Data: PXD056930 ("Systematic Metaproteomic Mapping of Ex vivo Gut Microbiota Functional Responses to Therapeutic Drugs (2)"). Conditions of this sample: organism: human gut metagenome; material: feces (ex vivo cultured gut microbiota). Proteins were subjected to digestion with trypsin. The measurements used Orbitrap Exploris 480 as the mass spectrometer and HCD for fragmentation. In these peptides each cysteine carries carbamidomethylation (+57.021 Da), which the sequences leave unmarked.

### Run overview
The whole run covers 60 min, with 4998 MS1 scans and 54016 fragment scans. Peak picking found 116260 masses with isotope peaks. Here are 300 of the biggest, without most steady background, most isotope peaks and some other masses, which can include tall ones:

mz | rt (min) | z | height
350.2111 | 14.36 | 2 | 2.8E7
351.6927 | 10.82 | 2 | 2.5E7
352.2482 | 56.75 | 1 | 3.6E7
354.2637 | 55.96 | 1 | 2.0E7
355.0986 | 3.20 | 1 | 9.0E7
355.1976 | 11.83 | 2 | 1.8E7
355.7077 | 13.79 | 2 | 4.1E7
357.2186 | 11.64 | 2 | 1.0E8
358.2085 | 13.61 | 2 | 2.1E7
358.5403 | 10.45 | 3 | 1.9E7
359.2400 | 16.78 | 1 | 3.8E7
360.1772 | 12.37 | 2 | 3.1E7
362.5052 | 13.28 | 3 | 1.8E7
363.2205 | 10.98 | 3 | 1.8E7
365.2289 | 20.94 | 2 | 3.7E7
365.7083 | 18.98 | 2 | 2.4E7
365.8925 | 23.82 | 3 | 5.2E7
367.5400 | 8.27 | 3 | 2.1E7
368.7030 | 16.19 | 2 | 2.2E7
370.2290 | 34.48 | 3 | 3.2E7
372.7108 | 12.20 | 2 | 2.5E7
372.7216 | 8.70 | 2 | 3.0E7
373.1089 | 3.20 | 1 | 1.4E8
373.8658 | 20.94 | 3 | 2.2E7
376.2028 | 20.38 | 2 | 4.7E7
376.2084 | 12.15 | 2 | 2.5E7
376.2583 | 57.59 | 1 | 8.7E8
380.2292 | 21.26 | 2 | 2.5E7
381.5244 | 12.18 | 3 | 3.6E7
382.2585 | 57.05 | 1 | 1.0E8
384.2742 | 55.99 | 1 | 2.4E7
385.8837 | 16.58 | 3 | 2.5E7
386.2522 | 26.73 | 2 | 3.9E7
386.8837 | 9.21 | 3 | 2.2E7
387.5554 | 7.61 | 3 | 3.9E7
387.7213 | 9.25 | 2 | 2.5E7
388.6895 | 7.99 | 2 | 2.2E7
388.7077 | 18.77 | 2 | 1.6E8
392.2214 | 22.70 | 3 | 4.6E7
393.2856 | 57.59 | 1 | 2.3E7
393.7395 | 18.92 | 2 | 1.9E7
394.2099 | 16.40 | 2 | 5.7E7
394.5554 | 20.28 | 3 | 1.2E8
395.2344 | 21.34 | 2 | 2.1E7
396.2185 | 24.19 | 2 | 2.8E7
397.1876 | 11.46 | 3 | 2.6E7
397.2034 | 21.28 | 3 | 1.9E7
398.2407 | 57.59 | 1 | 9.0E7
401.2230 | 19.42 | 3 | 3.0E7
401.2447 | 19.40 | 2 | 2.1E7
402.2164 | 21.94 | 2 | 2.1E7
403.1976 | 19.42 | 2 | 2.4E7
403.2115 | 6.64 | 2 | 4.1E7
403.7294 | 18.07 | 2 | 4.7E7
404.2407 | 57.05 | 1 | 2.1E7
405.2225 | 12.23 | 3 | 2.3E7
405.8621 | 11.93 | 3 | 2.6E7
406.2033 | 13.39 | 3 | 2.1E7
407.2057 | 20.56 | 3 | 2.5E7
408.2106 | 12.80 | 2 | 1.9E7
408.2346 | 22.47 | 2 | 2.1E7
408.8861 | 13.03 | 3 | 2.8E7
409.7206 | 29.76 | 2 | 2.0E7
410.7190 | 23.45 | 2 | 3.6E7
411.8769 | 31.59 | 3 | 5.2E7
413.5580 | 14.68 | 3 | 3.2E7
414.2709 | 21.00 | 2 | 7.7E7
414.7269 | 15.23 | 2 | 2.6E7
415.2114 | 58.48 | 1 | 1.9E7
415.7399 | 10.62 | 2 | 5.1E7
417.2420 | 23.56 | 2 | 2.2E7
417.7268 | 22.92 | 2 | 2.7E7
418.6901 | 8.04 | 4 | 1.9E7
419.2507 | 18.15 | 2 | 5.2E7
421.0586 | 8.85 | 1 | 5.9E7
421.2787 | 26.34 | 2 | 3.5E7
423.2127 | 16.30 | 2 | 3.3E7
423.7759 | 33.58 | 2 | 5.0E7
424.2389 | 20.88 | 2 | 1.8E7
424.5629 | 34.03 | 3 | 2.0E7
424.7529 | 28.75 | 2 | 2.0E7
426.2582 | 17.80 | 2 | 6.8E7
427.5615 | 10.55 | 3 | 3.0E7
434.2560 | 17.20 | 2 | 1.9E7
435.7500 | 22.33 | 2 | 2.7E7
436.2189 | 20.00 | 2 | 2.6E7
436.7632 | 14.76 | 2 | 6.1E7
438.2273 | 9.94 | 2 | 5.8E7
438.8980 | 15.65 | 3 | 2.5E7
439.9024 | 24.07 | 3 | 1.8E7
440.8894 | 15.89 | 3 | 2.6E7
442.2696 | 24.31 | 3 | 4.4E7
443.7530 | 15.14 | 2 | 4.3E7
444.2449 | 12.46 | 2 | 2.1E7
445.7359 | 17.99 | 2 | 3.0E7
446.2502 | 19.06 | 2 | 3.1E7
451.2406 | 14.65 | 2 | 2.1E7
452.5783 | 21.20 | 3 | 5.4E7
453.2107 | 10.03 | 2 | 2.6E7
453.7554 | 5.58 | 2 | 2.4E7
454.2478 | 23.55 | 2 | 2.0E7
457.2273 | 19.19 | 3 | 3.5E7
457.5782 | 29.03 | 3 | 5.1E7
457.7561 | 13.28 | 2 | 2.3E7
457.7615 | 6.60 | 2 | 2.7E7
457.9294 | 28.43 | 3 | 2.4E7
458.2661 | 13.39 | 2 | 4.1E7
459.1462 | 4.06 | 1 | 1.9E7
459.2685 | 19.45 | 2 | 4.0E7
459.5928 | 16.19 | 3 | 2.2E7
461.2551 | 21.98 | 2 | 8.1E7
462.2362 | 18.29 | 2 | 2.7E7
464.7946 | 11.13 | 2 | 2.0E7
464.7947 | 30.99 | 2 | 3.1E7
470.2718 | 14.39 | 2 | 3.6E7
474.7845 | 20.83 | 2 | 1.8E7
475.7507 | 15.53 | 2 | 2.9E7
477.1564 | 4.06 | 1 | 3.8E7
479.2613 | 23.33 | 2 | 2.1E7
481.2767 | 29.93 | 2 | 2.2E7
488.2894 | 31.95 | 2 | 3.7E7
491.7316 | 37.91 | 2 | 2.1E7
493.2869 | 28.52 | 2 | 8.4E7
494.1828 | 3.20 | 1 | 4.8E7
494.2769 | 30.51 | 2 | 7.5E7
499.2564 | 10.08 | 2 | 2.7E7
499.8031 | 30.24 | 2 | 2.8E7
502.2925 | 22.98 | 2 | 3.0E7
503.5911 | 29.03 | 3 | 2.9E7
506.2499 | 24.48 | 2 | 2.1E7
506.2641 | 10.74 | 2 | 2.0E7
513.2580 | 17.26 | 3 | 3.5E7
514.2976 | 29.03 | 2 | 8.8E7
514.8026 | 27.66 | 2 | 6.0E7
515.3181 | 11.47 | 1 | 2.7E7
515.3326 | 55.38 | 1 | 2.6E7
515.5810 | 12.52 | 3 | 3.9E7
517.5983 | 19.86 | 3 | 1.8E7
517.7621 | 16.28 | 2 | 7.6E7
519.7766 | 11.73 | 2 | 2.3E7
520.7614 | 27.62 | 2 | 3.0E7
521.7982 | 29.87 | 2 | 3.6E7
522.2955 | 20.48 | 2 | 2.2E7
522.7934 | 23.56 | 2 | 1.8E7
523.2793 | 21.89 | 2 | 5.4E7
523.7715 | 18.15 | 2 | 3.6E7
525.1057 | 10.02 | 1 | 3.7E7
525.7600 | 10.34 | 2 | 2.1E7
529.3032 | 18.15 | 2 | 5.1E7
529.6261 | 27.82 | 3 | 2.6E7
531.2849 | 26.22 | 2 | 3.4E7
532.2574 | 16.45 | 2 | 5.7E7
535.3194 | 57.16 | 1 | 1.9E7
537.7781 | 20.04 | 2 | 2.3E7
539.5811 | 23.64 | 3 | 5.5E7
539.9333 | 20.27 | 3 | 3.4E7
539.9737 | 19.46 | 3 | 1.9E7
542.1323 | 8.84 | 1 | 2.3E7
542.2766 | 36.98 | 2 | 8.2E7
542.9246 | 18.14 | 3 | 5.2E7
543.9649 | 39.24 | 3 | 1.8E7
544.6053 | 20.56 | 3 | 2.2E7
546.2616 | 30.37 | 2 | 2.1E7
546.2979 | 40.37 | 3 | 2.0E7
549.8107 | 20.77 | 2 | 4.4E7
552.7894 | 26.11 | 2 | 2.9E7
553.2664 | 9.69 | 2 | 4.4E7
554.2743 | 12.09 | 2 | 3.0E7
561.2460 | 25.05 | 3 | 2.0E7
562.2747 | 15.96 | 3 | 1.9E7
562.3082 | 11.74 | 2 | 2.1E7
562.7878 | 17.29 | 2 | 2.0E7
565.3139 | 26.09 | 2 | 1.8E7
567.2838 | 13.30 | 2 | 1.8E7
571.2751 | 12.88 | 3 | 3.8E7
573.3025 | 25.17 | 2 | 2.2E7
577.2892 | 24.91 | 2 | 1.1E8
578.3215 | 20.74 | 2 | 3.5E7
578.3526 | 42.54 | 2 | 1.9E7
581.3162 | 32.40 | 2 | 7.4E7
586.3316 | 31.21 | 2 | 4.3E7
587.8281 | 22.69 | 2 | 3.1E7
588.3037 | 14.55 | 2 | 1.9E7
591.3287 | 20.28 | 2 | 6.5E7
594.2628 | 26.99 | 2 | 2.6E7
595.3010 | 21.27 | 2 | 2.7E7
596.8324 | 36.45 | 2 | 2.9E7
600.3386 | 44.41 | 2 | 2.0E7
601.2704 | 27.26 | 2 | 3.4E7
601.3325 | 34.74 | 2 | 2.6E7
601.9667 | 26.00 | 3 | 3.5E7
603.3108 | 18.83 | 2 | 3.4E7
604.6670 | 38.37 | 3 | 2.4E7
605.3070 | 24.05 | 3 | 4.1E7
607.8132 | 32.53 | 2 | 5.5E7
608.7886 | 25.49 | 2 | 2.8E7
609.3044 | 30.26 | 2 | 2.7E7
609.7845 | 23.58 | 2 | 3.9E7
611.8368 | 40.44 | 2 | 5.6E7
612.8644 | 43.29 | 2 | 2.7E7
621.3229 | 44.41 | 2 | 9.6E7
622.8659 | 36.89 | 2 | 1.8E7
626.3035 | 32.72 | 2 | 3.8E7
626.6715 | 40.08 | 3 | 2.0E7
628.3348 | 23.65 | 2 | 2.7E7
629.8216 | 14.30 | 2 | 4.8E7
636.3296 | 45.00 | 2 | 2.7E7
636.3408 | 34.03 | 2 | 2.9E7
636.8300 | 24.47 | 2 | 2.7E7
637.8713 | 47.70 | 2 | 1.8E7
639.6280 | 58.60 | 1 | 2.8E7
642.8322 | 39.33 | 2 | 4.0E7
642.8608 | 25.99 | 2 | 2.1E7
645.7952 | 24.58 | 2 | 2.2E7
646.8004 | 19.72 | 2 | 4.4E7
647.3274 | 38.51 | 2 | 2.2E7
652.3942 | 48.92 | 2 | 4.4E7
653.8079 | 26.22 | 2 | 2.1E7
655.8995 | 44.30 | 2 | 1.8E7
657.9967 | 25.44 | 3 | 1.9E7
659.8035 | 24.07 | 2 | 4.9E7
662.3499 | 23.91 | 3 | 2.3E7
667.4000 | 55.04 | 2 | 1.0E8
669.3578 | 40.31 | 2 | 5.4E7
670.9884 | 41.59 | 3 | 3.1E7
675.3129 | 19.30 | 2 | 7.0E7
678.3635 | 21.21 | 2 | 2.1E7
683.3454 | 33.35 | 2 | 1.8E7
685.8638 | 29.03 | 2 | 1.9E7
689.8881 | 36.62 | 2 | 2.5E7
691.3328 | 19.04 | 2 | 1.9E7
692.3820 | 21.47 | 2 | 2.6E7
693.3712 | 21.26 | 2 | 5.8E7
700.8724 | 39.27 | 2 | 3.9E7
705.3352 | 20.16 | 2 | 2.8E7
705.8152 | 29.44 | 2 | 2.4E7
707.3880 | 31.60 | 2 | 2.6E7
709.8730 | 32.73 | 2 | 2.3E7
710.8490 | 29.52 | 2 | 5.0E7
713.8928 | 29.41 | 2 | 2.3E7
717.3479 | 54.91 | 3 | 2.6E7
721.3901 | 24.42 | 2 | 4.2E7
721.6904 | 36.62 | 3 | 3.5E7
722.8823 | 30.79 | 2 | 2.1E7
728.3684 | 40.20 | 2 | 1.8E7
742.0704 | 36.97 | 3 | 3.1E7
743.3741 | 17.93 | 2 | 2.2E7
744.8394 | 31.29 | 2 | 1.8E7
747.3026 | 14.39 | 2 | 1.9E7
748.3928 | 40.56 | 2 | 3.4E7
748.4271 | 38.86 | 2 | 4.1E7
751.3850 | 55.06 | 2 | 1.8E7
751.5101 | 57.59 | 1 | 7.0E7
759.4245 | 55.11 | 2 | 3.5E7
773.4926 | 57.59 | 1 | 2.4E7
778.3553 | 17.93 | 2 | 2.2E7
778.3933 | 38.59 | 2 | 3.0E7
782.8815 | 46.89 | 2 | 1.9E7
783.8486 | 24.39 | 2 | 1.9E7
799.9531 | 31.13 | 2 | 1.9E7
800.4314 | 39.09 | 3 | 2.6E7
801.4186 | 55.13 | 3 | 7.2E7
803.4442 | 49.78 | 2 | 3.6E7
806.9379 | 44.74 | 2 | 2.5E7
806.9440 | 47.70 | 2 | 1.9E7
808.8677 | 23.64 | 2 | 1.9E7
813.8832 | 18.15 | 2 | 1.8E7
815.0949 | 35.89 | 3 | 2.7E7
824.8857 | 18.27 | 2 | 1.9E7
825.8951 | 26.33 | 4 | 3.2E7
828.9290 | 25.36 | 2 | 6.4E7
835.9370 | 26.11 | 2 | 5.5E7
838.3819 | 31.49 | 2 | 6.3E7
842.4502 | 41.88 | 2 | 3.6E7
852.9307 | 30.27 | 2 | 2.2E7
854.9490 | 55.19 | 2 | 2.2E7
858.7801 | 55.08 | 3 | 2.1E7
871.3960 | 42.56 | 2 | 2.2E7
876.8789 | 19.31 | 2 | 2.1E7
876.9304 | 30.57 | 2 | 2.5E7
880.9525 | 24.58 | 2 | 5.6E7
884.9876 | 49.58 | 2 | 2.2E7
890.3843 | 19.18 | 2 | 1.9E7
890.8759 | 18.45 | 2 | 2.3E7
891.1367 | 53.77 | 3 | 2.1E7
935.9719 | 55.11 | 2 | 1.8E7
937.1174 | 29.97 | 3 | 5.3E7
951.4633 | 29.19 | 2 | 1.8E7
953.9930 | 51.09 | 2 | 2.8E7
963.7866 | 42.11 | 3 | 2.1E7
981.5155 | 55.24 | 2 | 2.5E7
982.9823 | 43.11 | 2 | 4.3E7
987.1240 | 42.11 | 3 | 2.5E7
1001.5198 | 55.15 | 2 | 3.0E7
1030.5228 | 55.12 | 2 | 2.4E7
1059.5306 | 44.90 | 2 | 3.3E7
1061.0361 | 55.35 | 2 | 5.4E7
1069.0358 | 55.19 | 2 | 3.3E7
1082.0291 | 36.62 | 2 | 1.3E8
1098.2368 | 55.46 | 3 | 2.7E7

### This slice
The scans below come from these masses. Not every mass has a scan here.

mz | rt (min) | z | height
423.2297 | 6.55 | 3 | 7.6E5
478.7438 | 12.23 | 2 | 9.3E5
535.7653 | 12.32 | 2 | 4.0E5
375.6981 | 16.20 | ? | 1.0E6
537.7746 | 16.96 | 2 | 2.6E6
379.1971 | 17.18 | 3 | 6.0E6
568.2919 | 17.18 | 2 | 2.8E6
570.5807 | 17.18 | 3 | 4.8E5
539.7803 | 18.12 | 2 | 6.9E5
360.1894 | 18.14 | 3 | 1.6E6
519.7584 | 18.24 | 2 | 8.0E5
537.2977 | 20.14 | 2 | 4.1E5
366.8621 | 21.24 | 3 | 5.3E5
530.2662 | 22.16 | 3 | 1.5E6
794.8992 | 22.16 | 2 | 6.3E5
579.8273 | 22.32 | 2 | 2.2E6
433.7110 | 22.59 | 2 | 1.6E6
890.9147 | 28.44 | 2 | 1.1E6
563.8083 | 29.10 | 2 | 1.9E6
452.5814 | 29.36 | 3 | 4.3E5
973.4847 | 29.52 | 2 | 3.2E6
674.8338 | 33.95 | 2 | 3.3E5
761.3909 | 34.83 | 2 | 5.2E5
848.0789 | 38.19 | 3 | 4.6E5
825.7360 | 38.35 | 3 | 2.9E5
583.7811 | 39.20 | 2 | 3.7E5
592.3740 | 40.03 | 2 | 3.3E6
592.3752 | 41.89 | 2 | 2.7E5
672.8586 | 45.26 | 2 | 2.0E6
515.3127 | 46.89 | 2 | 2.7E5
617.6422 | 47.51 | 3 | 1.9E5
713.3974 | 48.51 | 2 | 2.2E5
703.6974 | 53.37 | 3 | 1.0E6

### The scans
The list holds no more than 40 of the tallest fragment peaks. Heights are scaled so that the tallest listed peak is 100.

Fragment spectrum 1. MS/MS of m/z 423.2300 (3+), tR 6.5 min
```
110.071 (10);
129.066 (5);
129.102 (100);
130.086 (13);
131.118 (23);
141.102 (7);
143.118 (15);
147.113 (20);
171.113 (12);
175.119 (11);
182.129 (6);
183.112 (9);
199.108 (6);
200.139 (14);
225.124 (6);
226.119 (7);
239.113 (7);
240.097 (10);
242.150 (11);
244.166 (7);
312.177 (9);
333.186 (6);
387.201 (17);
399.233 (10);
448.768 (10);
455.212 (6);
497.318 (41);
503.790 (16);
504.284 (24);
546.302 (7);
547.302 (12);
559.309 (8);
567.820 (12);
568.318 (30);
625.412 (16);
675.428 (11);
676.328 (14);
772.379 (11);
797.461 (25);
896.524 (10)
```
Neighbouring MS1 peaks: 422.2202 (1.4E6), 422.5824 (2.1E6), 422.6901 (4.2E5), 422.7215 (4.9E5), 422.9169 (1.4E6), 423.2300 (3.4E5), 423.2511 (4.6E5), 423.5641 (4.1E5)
Assignments: y1 at 147.11, b9++ at 455.21, y1-H2O at 129.10, y1-NH3 at 130.09, b2-NH3 at 199.11, H immonium at 110.07
Leading candidate: SKGSSNPHNLVK [tentative, 60%]; else something unlisted [tentative, 40%]

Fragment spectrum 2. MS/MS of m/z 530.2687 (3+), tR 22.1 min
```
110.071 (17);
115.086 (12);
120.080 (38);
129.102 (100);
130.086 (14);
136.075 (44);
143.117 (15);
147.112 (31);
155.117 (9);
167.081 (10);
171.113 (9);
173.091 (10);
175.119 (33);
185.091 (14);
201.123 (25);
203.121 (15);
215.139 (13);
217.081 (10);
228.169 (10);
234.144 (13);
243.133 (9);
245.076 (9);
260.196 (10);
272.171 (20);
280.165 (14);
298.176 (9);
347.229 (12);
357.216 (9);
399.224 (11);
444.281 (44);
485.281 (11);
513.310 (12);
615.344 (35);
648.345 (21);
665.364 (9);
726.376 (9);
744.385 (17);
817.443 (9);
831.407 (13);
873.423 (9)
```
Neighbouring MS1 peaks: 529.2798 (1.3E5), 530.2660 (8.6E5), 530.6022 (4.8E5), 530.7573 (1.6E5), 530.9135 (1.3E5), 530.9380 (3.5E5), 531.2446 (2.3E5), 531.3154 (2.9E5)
Assignments: y1 at 147.11, y2 at 260.20, y3 at 347.23, y4 at 444.28, y6 at 615.34, y7 at 744.39, y8 at 873.42, b2 at 228.17, b3 at 357.22, y1-H2O at 129.10, y1-NH3 at 130.09, y7-H2O at 726.38, int. PSL-H2O at 280.17, int. PSL at 298.18
Leading candidate: VKELMDEEGNPSLK [confident, 99%]

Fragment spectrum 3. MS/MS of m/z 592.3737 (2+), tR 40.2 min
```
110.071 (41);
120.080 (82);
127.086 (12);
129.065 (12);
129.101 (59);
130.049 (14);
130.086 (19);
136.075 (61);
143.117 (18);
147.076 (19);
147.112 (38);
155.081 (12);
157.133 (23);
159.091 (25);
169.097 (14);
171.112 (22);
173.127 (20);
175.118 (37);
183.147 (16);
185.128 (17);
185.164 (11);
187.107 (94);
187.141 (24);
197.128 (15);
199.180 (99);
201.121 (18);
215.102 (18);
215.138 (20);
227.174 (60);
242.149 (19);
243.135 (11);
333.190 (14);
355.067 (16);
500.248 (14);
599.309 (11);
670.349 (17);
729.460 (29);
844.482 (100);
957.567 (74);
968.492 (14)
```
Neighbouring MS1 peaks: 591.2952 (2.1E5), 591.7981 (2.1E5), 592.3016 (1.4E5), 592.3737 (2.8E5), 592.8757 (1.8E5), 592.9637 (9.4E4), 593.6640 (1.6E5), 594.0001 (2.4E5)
Assignments: y1 at 175.12, y7 at 729.46, y8 at 844.48, y9 at 957.57, b2 at 227.17, a2 at 199.18
Leading candidate: LLLN[+0.9840]GTIIVAR [leaning, 75%]; else something unlisted [doubtful, 25%]

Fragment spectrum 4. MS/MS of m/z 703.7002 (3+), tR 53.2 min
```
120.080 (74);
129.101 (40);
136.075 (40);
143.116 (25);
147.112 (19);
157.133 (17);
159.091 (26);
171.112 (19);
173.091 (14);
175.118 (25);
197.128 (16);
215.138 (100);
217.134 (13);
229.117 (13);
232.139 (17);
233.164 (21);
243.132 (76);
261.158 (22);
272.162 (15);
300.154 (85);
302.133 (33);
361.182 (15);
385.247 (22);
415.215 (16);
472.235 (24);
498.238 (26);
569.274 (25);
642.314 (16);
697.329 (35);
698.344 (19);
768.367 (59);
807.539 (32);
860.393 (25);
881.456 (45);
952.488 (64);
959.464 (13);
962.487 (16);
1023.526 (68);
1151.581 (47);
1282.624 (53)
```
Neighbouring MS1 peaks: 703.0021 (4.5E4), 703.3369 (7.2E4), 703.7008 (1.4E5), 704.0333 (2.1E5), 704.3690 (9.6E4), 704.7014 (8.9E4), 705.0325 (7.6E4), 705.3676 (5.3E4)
Assignments: y1 at 175.12, y2 at 232.14, y3 at 361.18, y4 at 498.24, y5 at 569.27, y6 at 697.33, y7 at 768.37, y8 at 881.46, y9 at 952.49, y10 at 1023.53, y11 at 1151.58, y12 at 1282.62, b2 at 243.13, b3 at 300.15, b19-NH3++ at 959.46, a2 at 215.14, a3 at 272.16, int. GI-CO at 143.12, int. GI at 171.11, int. TA at 173.09, int. TAE at 302.13, int. ITAE at 415.22
Leading candidate: IEGITAEIMQAALAQAHEGR [confident, 99%]

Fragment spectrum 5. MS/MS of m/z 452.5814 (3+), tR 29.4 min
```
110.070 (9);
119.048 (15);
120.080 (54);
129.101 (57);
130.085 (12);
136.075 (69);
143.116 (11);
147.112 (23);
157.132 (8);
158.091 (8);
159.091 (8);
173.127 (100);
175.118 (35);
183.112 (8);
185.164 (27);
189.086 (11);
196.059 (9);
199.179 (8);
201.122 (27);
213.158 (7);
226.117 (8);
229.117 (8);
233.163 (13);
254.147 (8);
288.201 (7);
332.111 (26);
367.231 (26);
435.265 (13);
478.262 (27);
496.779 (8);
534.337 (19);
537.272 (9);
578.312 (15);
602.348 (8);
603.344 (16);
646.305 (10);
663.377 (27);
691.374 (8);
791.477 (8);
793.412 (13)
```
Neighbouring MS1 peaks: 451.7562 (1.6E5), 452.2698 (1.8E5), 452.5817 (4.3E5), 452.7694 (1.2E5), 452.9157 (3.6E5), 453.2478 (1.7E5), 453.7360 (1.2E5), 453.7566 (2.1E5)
Assignments: y1 at 175.12, y2 at 288.20, y3 at 435.27, y4 at 534.34, y5 at 663.38, y6 at 791.48, y8++ at 496.78, y9++ at 578.31, b2 at 201.12, y1-NH3 at 158.09, b2-H2O at 183.11, a2 at 173.13, int. EV at 229.12, F immonium at 120.08, Y immonium at 136.08
Leading candidate: SLYSNKEVFLR [confident, 99%]

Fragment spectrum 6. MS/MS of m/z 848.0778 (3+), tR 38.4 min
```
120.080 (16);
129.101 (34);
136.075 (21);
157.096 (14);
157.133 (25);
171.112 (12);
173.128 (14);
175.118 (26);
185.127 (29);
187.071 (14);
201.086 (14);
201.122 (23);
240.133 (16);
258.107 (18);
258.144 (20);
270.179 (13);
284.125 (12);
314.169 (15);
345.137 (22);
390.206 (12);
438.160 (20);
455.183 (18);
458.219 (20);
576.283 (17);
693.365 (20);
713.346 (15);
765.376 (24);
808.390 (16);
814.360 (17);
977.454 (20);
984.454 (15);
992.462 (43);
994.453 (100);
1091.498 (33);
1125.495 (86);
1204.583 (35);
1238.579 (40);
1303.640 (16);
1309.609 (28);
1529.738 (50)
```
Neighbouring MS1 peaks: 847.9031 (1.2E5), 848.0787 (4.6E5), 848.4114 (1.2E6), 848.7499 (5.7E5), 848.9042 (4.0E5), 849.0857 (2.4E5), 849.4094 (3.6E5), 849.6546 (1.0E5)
Assignments: y1 at 175.12, y3 at 390.21, y4 at 576.28, y5 at 713.35, y7 at 977.45, y8 at 1091.50, y9 at 1204.58, y10 at 1303.64, y12 at 1529.74, y12++ at 765.38, y17++ at 992.46, b2 at 157.10, b3 at 270.18, a2 at 129.10, int. GLS-H2O at 240.13, int. GLS at 258.14, int. PAD at 284.13, int. PADGN at 455.18, Y immonium at 136.08
Leading candidate: VGLSTTPADGNPEVLNYTHWQSR [confident, 99%]

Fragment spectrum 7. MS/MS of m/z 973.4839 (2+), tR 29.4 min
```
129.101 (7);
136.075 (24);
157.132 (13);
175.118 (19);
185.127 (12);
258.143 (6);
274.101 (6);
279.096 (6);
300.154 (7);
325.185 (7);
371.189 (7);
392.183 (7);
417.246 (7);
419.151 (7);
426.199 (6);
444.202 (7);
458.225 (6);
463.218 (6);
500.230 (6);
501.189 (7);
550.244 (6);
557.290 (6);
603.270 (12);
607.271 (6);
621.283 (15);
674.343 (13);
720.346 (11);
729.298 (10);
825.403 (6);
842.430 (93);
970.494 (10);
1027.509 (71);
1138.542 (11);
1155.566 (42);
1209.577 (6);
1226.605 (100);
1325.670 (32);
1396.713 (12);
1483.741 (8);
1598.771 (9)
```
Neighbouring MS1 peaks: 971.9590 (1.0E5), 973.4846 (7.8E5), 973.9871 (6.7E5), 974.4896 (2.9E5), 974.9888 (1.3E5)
Assignments: y1 at 175.12, y3 at 417.25, y6 at 674.34, y8 at 842.43, y9 at 970.49, y10 at 1027.51, y11 at 1155.57, y12 at 1226.61, y13 at 1325.67, y14 at 1396.71, y15 at 1483.74, y16 at 1598.77, b2 at 185.13, b4 at 463.22, b5 at 550.24, b6 at 621.28, b7 at 720.35, y8-NH3 at 825.40, y11-NH3 at 1138.54, y12-NH3 at 1209.58, b6-H2O at 603.27, a2 at 157.13, int. SAV at 258.14, int. DSA at 274.10, int. YD at 279.10, int. GAEL at 371.19, int. PAGAE at 426.20, Y immonium at 136.08
Leading candidate: ALYDSAVAQGQPAGAELER [confident, 99%]

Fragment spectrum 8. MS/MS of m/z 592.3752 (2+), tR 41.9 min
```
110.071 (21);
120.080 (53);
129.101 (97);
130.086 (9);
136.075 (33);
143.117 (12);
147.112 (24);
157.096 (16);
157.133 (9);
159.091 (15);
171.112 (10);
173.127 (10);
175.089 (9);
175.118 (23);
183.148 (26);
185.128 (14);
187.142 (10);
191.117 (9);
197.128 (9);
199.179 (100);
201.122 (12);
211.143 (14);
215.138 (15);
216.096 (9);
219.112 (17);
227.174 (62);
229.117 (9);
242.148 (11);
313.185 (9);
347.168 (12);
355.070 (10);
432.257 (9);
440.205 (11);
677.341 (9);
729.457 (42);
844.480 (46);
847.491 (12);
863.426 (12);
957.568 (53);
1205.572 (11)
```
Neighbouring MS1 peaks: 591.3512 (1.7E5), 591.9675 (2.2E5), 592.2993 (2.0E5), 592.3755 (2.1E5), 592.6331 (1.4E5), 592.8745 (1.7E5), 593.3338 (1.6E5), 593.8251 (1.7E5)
Assignments: y1 at 175.12, y7 at 729.46, y8 at 844.48, y9 at 957.57, b2 at 227.17, a2 at 199.18
Leading candidate: LLLN[+0.9840]GTIIVAR [leaning, 80%]; else something unlisted [doubtful, 20%]

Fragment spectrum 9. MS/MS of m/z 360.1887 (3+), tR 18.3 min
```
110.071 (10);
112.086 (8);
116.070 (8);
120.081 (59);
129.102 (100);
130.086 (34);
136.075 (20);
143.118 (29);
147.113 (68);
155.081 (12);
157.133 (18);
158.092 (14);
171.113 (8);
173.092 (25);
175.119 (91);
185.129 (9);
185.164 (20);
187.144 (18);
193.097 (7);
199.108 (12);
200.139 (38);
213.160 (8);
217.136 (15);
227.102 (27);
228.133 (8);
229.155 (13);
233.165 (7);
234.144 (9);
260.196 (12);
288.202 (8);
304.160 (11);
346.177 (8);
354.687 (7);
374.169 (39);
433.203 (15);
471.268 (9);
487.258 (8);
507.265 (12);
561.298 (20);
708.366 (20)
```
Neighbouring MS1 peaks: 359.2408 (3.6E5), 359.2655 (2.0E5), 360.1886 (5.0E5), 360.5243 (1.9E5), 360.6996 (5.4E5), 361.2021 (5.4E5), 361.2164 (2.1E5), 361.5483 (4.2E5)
Assignments: y1 at 175.12, y2 at 304.16, y3 at 433.20, y4 at 561.30, y5 at 708.37, y5++ at 354.69, y1-NH3 at 158.09, y5-NH3++ at 346.18, a2 at 173.09, R-NH3 immonium at 112.09, F immonium at 120.08
Leading candidate: AEGLFKEER [confident, 99%]

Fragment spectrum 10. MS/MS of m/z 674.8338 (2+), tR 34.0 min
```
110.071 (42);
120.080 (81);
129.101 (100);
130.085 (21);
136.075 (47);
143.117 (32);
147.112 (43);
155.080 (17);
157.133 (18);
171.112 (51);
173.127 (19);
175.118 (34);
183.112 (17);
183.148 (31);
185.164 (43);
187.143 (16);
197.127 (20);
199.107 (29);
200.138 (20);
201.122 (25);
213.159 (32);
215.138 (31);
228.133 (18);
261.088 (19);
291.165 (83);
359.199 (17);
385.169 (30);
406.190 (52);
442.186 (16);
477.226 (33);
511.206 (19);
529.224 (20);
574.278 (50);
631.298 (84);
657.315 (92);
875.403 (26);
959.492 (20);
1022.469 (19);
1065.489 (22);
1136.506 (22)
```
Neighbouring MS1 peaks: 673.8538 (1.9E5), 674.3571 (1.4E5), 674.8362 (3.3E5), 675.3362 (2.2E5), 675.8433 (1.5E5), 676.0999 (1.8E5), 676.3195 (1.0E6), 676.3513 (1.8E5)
Assignments: y1 at 175.12, y3 at 359.20, y7 at 875.40, y8 at 1022.47, y9 at 1136.51, b2 at 213.16, a2 at 185.16, F immonium at 120.08
Leading candidate: VLNFCIQDSPR [confident, 99%]

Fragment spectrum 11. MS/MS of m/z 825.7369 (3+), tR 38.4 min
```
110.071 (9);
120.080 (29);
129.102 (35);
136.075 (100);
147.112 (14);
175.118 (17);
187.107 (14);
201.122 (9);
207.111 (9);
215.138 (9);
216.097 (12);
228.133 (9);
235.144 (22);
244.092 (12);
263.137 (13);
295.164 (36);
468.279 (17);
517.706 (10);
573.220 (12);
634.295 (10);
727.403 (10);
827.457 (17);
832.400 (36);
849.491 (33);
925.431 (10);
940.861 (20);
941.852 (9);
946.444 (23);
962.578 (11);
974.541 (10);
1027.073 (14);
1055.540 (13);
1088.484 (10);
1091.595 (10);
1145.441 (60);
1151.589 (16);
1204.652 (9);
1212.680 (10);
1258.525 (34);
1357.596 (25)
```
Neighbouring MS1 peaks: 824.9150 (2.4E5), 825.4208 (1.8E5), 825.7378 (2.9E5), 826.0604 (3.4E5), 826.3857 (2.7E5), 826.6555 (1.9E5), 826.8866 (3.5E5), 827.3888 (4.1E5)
Assignments: y1 at 147.11, y6 at 634.30, y8 at 832.40, y9 at 946.44, b7 at 925.43, b8 at 1088.48, y1-H2O at 129.10, y2-NH3 at 201.12, F immonium at 120.08, Y immonium at 136.08
Leading candidate: EFIKDEYYLNTLNPTGTEEAK [fairly confident, 90%]

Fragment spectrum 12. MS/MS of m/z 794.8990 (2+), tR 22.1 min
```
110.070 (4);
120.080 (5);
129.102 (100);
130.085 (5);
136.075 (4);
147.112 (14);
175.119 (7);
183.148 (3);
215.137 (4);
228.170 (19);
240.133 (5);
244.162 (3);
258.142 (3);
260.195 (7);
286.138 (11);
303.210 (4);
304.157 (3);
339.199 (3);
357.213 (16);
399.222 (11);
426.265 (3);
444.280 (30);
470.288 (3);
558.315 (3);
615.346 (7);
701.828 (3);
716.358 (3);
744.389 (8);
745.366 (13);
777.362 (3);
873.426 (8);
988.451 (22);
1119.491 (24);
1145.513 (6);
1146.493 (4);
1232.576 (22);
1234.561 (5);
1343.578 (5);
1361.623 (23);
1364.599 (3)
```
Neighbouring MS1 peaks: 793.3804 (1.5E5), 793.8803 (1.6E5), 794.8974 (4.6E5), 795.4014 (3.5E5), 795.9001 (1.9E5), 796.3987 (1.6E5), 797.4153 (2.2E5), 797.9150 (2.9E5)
The same neutral mass as scan 2, at another charge and at about the same time. Shared peaks include that scan's b2, b3, y1, y2, y4, y6, y7 and y8.
Assignments: y1 at 147.11, y2 at 260.20, y4 at 444.28, y5 at 558.32, y6 at 615.35, y7 at 744.39, y8 at 873.43, y9 at 988.45, y10 at 1119.49, y11 at 1232.58, y12 at 1361.62, y13++ at 745.37, b2 at 228.17, b3 at 357.21, b6 at 716.36, b10 at 1145.51, y1-H2O at 129.10, y1-NH3 at 130.09, y4-H2O at 426.27, b3-H2O at 339.20, int. KE-H2O at 240.13, int. KE at 258.14
Leading candidate: VKELMDEEGNPSLK [confident, 99%]

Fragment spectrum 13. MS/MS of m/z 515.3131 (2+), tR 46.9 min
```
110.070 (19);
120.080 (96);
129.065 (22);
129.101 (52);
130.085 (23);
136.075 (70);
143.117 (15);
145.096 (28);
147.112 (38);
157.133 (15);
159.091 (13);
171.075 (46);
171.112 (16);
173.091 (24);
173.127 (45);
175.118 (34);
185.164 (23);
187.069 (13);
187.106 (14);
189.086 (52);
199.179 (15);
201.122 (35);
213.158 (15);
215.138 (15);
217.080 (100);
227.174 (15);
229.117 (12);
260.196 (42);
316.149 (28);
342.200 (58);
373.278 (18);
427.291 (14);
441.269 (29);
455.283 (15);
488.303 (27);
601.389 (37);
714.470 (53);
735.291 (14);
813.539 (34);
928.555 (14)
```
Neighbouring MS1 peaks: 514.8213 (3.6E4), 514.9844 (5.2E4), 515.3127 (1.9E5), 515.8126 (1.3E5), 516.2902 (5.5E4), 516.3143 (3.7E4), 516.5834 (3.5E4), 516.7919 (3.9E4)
Assignments: y1 at 147.11, y2 at 260.20, y3 at 373.28, y4 at 488.30, y5 at 601.39, y6 at 714.47, y7 at 813.54, b2 at 217.08, b3 at 316.15, y1-H2O at 129.10, y1-NH3 at 130.09, a2 at 189.09, int. LID at 342.20, int. DVLI at 441.27, int. LIDI at 455.28
Leading candidate: TDVLIDILK [confident, 99%]

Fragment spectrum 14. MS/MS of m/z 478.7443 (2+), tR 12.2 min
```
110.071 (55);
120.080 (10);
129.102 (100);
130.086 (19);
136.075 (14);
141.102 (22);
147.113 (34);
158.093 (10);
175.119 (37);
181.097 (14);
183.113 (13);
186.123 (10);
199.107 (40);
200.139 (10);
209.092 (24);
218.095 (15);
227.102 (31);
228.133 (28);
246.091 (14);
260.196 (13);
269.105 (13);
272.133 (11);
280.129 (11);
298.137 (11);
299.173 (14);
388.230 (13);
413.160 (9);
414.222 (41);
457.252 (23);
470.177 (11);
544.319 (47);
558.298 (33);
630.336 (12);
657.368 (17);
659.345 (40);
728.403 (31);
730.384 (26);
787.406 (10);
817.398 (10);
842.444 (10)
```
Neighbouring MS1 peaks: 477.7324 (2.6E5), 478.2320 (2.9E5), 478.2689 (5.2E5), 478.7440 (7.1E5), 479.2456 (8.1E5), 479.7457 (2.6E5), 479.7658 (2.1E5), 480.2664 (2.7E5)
Assignments: none made
Leading candidate: unidentified

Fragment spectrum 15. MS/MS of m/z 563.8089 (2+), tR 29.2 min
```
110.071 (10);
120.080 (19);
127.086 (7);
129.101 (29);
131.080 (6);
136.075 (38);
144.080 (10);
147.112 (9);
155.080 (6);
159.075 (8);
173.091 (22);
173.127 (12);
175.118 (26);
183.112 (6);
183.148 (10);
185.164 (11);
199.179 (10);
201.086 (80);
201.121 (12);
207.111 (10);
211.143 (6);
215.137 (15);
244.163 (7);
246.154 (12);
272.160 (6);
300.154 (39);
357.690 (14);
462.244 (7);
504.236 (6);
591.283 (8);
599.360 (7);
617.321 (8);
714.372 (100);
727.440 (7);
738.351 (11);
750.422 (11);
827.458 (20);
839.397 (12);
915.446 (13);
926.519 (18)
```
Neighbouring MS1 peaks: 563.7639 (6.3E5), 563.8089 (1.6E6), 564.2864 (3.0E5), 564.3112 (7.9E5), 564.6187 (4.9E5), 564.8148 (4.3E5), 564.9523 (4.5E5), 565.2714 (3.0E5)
Assignments: y1 at 175.12, y2 at 246.15, y4 at 504.24, y5 at 617.32, y6 at 714.37, y6++ at 357.69, y7 at 827.46, y8 at 926.52, b2 at 201.09, b3 at 300.15, a2 at 173.09, a3 at 272.16, int. LP-CO at 183.15, int. LP at 211.14
Leading candidate: AEVLPLEEAR [confident, 99%]
Looks chimeric with: ASETFEWTR (2+), giving b2 at 159.08, y3 at 462.24, y4 at 591.28, y5 at 738.35, y6 at 839.40

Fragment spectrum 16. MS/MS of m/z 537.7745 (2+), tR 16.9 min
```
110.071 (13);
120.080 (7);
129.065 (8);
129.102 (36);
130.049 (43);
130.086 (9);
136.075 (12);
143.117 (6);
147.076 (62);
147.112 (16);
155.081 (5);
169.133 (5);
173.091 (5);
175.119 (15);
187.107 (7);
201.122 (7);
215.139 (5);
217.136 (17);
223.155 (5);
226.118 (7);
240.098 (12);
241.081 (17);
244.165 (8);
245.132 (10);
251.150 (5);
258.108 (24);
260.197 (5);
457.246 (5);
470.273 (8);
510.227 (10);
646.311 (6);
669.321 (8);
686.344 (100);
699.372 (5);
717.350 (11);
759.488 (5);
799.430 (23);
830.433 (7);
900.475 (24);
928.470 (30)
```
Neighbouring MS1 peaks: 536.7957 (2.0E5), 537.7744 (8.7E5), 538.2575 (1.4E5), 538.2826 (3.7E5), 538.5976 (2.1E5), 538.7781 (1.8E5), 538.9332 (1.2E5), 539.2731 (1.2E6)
Assignments: y1 at 147.08, b4 at 470.27, b6 at 686.34, b7 at 799.43, b8 at 928.47, y1-H2O at 129.07, y1-NH3 at 130.05, y2-H2O at 258.11, b6-NH3 at 669.32, a8 at 900.48
Leading candidate: RLAETDIEQ [leaning, 80%]; else something unlisted [doubtful, 20%]

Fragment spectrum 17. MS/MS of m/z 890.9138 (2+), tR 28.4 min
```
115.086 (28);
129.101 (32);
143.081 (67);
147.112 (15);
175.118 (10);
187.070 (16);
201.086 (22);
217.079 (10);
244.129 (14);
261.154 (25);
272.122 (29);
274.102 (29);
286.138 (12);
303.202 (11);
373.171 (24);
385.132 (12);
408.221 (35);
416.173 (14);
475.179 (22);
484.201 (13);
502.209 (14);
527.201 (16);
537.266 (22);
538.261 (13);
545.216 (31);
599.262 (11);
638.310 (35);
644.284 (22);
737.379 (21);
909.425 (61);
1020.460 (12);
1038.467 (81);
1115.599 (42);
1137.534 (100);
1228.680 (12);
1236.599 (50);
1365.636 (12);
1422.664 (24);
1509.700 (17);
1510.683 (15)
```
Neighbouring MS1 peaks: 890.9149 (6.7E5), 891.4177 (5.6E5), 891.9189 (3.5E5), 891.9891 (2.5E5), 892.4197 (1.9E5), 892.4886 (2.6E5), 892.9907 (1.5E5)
Assignments: y1 at 147.11, y2 at 261.15, y3 at 408.22, y4 at 537.27, y5 at 638.31, y6 at 737.38, y8 at 909.43, y9 at 1038.47, y10 at 1137.53, y11 at 1236.60, y12 at 1365.64, y13 at 1422.66, y14 at 1509.70, b2 at 143.08, b3 at 272.12, b5 at 416.17, b6 at 545.22, b7 at 644.28, y1-H2O at 129.10, y9-H2O at 1020.46, b6-H2O at 527.20, a2 at 115.09, a3 at 244.13, int. GE at 187.07, int. AE at 201.09, int. ES at 217.08, int. ESG at 274.10, int. GEV at 286.14, int. SGEV at 373.17
Leading candidate: AAESGEVVEGDVTEFNK [confident, 99%]

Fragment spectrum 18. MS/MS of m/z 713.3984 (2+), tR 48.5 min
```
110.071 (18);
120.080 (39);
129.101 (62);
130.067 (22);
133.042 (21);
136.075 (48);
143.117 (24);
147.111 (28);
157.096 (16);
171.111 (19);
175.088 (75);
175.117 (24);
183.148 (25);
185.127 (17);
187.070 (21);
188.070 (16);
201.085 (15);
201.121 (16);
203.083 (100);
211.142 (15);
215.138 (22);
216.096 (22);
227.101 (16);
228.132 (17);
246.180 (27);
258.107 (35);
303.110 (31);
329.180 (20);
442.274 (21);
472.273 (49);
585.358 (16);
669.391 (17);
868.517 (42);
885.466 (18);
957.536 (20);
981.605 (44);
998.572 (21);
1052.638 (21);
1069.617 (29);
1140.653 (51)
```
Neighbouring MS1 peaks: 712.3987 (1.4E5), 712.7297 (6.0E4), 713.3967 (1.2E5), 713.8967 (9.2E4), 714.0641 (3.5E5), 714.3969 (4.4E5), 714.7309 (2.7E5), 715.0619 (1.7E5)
Assignments: y1 at 175.12, y4 at 442.27, y8 at 868.52, y9 at 981.61, y10 at 1052.64, b3 at 303.11, C(cam) immonium at 133.04
Leading candidate: AACAAIAELLAPVR [fairly confident, 90%]
Looks chimeric with: MAVGEALTNIAAADVKLPEVK (3+), giving y1 at 147.11, b2 at 203.08, y2 at 246.18, y4 at 472.27, y5 at 585.36, y10 at 1069.62, y11 at 1140.65

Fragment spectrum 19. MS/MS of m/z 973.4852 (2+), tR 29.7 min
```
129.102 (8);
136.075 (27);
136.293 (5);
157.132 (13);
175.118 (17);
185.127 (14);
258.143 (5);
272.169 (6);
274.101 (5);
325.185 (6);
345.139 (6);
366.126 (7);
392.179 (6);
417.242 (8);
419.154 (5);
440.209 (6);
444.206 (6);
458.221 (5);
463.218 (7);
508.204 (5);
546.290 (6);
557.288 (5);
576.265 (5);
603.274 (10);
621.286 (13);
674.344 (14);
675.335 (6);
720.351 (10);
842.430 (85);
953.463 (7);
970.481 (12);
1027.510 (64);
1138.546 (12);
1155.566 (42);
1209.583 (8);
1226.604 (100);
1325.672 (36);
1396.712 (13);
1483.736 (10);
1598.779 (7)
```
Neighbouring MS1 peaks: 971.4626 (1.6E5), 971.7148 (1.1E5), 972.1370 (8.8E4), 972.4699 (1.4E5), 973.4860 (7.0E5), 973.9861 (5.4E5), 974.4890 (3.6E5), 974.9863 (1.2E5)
The same precursor as scan 7 and at about the same time. Recurring here: scan 7's y9, y10, y11, y12, y13, y14, y15 and y16.
Assignments: y1 at 175.12, y3 at 417.24, y4 at 546.29, y6 at 674.34, y8 at 842.43, y9 at 970.48, y10 at 1027.51, y11 at 1155.57, y12 at 1226.60, y13 at 1325.67, y14 at 1396.71, y15 at 1483.74, y16 at 1598.78, b2 at 185.13, b4 at 463.22, b6 at 621.29, b7 at 720.35, y9-NH3 at 953.46, y11-NH3 at 1138.55, y12-NH3 at 1209.58, b6-H2O at 603.27, a2 at 157.13, int. SAV at 258.14, int. DSA at 274.10, int. YDS at 366.13, int. LYD at 392.18, Y immonium at 136.08
Leading candidate: ALYDSAVAQGQPAGAELER [confident, 99%]

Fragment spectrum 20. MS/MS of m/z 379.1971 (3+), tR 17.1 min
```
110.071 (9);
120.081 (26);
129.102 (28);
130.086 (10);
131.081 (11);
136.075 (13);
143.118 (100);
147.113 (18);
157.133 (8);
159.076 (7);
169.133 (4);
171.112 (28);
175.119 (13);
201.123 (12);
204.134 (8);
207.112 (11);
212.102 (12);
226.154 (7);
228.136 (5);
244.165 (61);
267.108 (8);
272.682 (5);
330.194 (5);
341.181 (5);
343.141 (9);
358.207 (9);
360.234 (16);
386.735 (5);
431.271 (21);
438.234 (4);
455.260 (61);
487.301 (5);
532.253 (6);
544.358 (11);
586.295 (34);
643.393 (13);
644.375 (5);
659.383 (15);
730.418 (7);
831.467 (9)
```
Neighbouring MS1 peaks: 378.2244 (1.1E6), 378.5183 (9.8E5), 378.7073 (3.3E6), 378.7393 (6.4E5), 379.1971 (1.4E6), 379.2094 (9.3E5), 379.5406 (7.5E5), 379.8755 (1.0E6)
Assignments: y1 at 175.12, y3 at 360.23, y4 at 431.27, y5 at 544.36, y5++ at 272.68, y6 at 659.38, y6++ at 330.19, y7++ at 386.74
Leading candidate: M[+15.9949]TDLDLAGKR [fairly confident, 90%]

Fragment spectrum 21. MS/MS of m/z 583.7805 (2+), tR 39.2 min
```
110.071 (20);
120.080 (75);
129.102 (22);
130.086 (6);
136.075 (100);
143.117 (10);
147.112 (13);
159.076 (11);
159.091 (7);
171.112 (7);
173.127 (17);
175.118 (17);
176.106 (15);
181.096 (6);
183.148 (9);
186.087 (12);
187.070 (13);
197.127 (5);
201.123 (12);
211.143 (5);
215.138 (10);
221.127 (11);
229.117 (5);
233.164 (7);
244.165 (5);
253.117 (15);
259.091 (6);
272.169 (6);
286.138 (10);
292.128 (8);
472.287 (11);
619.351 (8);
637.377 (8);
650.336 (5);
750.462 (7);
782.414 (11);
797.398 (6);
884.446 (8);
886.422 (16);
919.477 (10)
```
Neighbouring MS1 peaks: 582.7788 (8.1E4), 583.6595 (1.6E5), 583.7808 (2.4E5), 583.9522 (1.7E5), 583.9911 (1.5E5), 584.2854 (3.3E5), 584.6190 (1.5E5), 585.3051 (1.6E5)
Assignments: y2 at 253.12, b2 at 187.07, b3 at 286.14, a2 at 159.08, Y immonium at 136.08
Leading candidate: DAVASIEEVYA [fairly confident, 90%]

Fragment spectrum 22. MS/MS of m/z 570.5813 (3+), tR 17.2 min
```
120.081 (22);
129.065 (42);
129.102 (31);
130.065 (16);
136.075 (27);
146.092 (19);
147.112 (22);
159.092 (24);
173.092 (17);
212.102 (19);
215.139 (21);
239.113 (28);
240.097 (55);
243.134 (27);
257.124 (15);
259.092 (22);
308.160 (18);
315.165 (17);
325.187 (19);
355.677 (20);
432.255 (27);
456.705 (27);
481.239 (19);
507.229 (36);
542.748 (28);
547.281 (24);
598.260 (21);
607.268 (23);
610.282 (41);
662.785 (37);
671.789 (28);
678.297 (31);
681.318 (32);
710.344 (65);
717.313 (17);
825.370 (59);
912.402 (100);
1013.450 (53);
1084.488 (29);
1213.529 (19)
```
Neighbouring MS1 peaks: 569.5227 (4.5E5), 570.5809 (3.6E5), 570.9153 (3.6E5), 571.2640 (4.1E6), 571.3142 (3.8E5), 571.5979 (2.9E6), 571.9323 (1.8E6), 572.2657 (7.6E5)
Assignments: y6 at 678.30, b6 at 717.31, W immonium at 159.09
Leading candidate: TSREENWESACNAR [tentative, 60%]; else something unlisted [tentative, 40%]
Looks chimeric with: QQIEEATSDYDREK (3+), giving y1 at 147.11, b2 at 257.12, y3 at 432.26, y4 at 547.28, y5 at 710.34, y6 at 825.37, y7 at 912.40, y8 at 1013.45, y9 at 1084.49, y10 at 1213.53

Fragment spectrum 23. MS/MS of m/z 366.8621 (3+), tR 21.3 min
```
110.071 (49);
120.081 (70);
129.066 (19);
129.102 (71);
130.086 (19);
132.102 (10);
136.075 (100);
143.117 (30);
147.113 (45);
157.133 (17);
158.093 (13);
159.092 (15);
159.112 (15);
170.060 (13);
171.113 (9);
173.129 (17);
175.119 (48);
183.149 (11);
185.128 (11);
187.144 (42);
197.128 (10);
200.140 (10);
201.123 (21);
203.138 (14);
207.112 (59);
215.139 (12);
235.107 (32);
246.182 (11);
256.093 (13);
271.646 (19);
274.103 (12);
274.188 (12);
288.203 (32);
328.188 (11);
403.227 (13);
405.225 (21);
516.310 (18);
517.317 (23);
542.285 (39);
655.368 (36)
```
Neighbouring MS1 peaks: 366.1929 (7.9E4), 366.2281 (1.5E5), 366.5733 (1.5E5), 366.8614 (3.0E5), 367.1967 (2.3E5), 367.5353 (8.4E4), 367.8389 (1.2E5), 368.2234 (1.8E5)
Assignments: y1 at 175.12, y2 at 274.19, y3 at 405.23, y4 at 542.29, y4++ at 271.65, y5 at 655.37, y5++ at 328.19, b2 at 129.07, y1-NH3 at 158.09, int. GDT-H2O at 256.09, int. GDT at 274.10, H immonium at 110.07
Leading candidate: AGDTVIHMVR [confident, 99%]

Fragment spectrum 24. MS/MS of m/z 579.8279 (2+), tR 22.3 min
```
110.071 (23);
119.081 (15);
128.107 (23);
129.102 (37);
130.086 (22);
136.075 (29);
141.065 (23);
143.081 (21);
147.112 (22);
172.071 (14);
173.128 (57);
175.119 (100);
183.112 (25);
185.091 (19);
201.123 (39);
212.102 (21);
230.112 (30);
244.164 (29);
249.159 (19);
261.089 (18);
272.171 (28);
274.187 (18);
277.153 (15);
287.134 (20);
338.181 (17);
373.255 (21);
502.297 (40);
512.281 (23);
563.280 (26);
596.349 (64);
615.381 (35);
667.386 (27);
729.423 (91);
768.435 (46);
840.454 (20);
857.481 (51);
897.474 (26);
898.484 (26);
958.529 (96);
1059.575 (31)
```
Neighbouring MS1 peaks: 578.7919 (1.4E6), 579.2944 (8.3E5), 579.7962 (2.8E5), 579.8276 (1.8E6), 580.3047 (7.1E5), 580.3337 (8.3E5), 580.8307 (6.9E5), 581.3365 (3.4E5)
Assignments: y1 at 175.12, y2 at 274.19, y3 at 373.26, y4 at 502.30, y5 at 615.38, y6 at 729.42, y7 at 857.48, y8 at 958.53, y9 at 1059.58, b2 at 201.12, y7-NH3 at 840.45, b2-H2O at 183.11, a2 at 173.13, int. TQ-H2O at 212.10, int. TQ at 230.11
Leading candidate: VTTQNLEVVR [confident, 99%]
Looks chimeric with: GAMETAPNIPR (2+), giving y2 at 272.17, y5 at 596.35, y6 at 667.39, y7 at 768.44, y8 at 897.47

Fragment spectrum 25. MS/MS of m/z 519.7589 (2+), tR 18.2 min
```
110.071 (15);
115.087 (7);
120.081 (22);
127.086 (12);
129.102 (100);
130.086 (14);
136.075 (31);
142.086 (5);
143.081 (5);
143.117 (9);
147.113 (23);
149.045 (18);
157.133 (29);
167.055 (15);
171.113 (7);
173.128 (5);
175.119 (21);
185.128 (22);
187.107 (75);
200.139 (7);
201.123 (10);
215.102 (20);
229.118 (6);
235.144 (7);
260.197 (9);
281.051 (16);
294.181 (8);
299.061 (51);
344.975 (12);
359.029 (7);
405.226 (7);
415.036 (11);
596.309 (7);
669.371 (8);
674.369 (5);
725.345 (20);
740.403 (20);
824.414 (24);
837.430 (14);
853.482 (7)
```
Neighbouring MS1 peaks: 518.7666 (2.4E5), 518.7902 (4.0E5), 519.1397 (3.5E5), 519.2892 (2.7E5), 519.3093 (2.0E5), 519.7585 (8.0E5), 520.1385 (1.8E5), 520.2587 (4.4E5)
Assignments: y1 at 147.11, y2 at 294.18, y5 at 596.31, y6 at 725.35, y7 at 824.41, b2 at 215.10, y1-H2O at 129.10, y1-NH3 at 130.09, a2 at 187.11, F immonium at 120.08
Leading candidate: DVVENSTFK [confident, 99%]

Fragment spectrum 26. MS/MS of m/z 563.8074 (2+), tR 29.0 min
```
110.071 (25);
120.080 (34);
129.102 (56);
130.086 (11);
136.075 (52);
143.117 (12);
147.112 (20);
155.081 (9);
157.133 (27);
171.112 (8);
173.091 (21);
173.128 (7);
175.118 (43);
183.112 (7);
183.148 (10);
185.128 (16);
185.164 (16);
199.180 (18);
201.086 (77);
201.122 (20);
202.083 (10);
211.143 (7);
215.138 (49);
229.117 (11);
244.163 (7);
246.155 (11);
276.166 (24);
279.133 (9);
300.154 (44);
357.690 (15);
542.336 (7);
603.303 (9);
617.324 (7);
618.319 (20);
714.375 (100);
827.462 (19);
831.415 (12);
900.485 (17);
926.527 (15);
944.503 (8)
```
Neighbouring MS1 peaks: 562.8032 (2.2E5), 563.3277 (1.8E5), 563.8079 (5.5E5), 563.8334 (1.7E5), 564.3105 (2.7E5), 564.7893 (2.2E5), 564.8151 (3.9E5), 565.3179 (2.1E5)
Same precursor as scan 15 and at about the same time. The peaks in common include scan 15's b3, y1, y2, y5, y6, y6++, y7 and y8.
Assignments: y1 at 175.12, y2 at 246.16, y5 at 617.32, y6 at 714.38, y6++ at 357.69, y7 at 827.46, y8 at 926.53, b2 at 201.09, b3 at 300.15, a2 at 173.09
Leading candidate: AEVLPLEEAR [confident, 99%]

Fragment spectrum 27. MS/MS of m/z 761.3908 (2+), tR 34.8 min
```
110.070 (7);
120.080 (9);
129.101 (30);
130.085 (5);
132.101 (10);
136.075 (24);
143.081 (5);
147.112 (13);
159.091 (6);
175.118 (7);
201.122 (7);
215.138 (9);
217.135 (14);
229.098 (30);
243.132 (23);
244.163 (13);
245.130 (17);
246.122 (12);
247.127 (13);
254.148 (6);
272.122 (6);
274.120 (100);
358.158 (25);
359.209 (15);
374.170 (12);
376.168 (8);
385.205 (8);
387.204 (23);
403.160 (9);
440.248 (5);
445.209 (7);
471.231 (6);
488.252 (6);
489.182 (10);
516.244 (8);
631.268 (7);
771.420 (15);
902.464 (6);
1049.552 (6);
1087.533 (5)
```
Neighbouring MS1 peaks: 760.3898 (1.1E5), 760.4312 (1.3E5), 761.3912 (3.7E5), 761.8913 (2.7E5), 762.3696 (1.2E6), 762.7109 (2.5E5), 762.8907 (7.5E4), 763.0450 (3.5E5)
Assignments: y1 at 147.11, y9 at 1049.55, b2 at 274.12, y1-H2O at 129.10, y1-NH3 at 130.09, a2 at 246.12, Y immonium at 136.08, W immonium at 159.09
Leading candidate: SWAQYQAQDALIK [tentative, 55%]; else something unlisted [tentative, 45%]

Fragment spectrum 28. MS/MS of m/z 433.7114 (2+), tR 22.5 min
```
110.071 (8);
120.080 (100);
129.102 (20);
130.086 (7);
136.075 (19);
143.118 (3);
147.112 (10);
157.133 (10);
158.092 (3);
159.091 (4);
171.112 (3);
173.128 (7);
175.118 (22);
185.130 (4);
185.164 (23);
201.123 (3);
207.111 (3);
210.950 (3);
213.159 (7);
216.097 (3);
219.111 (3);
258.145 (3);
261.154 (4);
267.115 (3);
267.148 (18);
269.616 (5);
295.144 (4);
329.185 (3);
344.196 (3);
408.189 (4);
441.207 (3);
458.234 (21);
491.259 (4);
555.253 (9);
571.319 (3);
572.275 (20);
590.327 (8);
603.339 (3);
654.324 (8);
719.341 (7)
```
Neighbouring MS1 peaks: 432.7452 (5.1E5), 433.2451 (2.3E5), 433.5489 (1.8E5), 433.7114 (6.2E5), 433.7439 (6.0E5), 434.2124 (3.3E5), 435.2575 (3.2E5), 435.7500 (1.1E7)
Assignments: y1 at 175.12, y4 at 458.23, y5 at 572.28, y6 at 719.34, b2 at 295.14, y1-NH3 at 158.09, y4-NH3 at 441.21, y5-NH3 at 555.25, a2 at 267.15, F immonium at 120.08
Leading candidate: FFNPADR [fairly confident, 95%]

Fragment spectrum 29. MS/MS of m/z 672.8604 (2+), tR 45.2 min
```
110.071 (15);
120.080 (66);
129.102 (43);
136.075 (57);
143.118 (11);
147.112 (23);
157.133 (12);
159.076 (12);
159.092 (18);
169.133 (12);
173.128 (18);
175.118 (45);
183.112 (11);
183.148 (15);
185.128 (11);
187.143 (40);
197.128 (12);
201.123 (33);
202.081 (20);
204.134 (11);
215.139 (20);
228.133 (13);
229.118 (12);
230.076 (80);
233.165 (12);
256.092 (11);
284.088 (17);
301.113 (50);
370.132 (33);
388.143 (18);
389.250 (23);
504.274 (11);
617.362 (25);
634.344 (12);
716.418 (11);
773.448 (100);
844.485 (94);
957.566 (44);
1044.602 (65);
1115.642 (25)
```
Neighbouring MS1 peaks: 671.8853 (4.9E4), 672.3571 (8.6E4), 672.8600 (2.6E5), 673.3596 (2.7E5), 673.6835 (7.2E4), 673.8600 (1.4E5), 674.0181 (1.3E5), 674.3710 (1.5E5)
Assignments: y1 at 175.12, y3 at 389.25, y4 at 504.27, y5 at 617.36, y7 at 773.45, y8 at 844.49, y9 at 957.57, y10 at 1044.60, y11 at 1115.64, b2 at 230.08, b3 at 301.11, b4 at 388.14, b3-NH3 at 284.09, b4-H2O at 370.13, a2 at 202.08, int. LA-CO at 157.13, int. AS at 159.08, int. SL-CO at 173.13, int. SL-H2O at 183.11, int. LA at 185.13, int. TI-CO at 187.14, int. TI-H2O at 197.13, int. SL at 201.12, int. TI at 215.14, int. AGV at 228.13, int. LD at 229.12
Leading candidate: NDASLAGVLDTIR [confident, 99%]

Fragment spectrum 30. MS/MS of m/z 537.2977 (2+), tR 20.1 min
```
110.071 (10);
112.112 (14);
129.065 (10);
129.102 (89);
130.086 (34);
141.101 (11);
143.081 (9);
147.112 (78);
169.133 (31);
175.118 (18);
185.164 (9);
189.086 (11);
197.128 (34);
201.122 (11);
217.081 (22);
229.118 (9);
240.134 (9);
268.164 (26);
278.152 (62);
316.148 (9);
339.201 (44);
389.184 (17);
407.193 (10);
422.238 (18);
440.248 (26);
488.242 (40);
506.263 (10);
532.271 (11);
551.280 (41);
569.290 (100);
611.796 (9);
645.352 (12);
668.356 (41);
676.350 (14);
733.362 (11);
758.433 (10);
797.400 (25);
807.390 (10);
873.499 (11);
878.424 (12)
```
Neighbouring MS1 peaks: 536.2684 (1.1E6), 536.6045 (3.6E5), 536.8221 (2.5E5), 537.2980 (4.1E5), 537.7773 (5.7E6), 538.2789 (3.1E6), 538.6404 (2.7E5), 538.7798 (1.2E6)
Assignments: y1 at 147.11, y6 at 532.27, y7 at 645.35, y8 at 758.43, b2 at 217.08, b3 at 316.15, y1-H2O at 129.10, y1-NH3 at 130.09, a2 at 189.09
Leading candidate: SEVILAAGGEK [leaning, 80%]; else something unlisted [doubtful, 20%]

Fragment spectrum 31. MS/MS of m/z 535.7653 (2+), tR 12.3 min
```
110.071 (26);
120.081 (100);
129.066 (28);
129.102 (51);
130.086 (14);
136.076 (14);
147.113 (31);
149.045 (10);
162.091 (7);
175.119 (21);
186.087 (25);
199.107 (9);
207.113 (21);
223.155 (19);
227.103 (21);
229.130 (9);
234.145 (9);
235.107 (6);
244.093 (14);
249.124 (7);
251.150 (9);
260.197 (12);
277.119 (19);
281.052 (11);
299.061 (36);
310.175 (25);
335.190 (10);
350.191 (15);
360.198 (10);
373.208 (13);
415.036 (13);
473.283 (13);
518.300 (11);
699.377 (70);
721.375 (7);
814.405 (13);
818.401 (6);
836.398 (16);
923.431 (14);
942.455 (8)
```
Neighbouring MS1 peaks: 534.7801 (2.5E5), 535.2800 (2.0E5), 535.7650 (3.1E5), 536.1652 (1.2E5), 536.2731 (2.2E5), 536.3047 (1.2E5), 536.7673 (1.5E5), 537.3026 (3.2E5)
Assignments: y1 at 175.12, y3 at 360.20, y4 at 473.28, y6 at 699.38, y6++ at 350.19, y7 at 814.41, y9 at 942.46, b2 at 129.07, b3 at 186.09, int. GAD at 244.09
Leading candidate: GAGADPEIGQR [confident, 99%]

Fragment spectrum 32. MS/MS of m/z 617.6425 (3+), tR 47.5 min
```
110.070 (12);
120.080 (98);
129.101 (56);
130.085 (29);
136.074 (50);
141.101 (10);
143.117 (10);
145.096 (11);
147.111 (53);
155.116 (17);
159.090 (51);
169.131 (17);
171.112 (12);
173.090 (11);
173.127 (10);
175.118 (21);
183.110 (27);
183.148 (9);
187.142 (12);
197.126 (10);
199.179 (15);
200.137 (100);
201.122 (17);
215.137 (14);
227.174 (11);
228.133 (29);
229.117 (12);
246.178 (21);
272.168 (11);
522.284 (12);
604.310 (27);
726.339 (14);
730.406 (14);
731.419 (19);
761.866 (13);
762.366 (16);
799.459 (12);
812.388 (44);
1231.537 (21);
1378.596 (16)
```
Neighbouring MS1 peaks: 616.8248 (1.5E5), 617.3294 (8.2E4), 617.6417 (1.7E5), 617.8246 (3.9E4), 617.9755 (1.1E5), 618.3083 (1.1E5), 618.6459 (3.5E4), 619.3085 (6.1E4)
Assignments: y1 at 147.11, y2 at 246.18, y3++ at 197.13, y4 at 522.28, y10++ at 604.31, y12++ at 726.34, y13++ at 761.87, y14++ at 812.39, b2 at 228.13, y1-H2O at 129.10, y1-NH3 at 130.09, a2 at 200.14, int. TA-CO at 145.10, int. TA at 173.09, int. LT-CO at 187.14, int. DI-CO at 201.12, int. LT at 215.14, int. DI at 229.12, F immonium at 120.08, y13++ M+1 at 762.37
Leading candidate: NLTAEDIRDSVDEFVK [fairly confident, 90%]

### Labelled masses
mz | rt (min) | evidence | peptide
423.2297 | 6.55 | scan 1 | SKGSSNPHNLVK (uncertain)
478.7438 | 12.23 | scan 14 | unassigned
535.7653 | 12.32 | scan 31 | GAGADPEIGQR
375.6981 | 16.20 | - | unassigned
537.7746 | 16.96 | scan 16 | RLAETDIEQ (uncertain)
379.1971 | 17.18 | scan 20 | M[+15.9949]TDLDLAGKR
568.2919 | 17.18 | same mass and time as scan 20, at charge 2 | M[+15.9949]TDLDLAGKR
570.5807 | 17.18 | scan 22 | TSREENWESACNAR (uncertain)
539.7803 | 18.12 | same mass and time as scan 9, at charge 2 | AEGLFKEER
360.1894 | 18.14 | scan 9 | AEGLFKEER
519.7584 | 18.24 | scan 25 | DVVENSTFK
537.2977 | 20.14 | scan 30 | SEVILAAGGEK (uncertain)
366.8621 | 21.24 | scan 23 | AGDTVIHMVR
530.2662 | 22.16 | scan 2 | VKELMDEEGNPSLK
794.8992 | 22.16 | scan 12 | VKELMDEEGNPSLK
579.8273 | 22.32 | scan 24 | VTTQNLEVVR
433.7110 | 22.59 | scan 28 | FFNPADR
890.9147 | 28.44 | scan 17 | AAESGEVVEGDVTEFNK
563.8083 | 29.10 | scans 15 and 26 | AEVLPLEEAR
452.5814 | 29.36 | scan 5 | SLYSNKEVFLR
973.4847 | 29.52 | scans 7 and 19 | ALYDSAVAQGQPAGAELER
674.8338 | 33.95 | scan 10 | VLNFCIQDSPR
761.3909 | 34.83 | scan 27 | SWAQYQAQDALIK (uncertain)
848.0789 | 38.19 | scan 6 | VGLSTTPADGNPEVLNYTHWQSR
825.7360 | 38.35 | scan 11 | EFIKDEYYLNTLNPTGTEEAK
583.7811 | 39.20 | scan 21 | DAVASIEEVYA
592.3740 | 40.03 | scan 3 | LLLN[+0.9840]GTIIVAR (uncertain)
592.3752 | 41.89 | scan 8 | LLLN[+0.9840]GTIIVAR (uncertain)
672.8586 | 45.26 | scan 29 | NDASLAGVLDTIR
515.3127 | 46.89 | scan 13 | TDVLIDILK
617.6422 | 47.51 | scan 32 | NLTAEDIRDSVDEFVK
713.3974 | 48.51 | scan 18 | AACAAIAELLAPVR
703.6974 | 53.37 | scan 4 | IEGITAEIMQAALAQAHEGR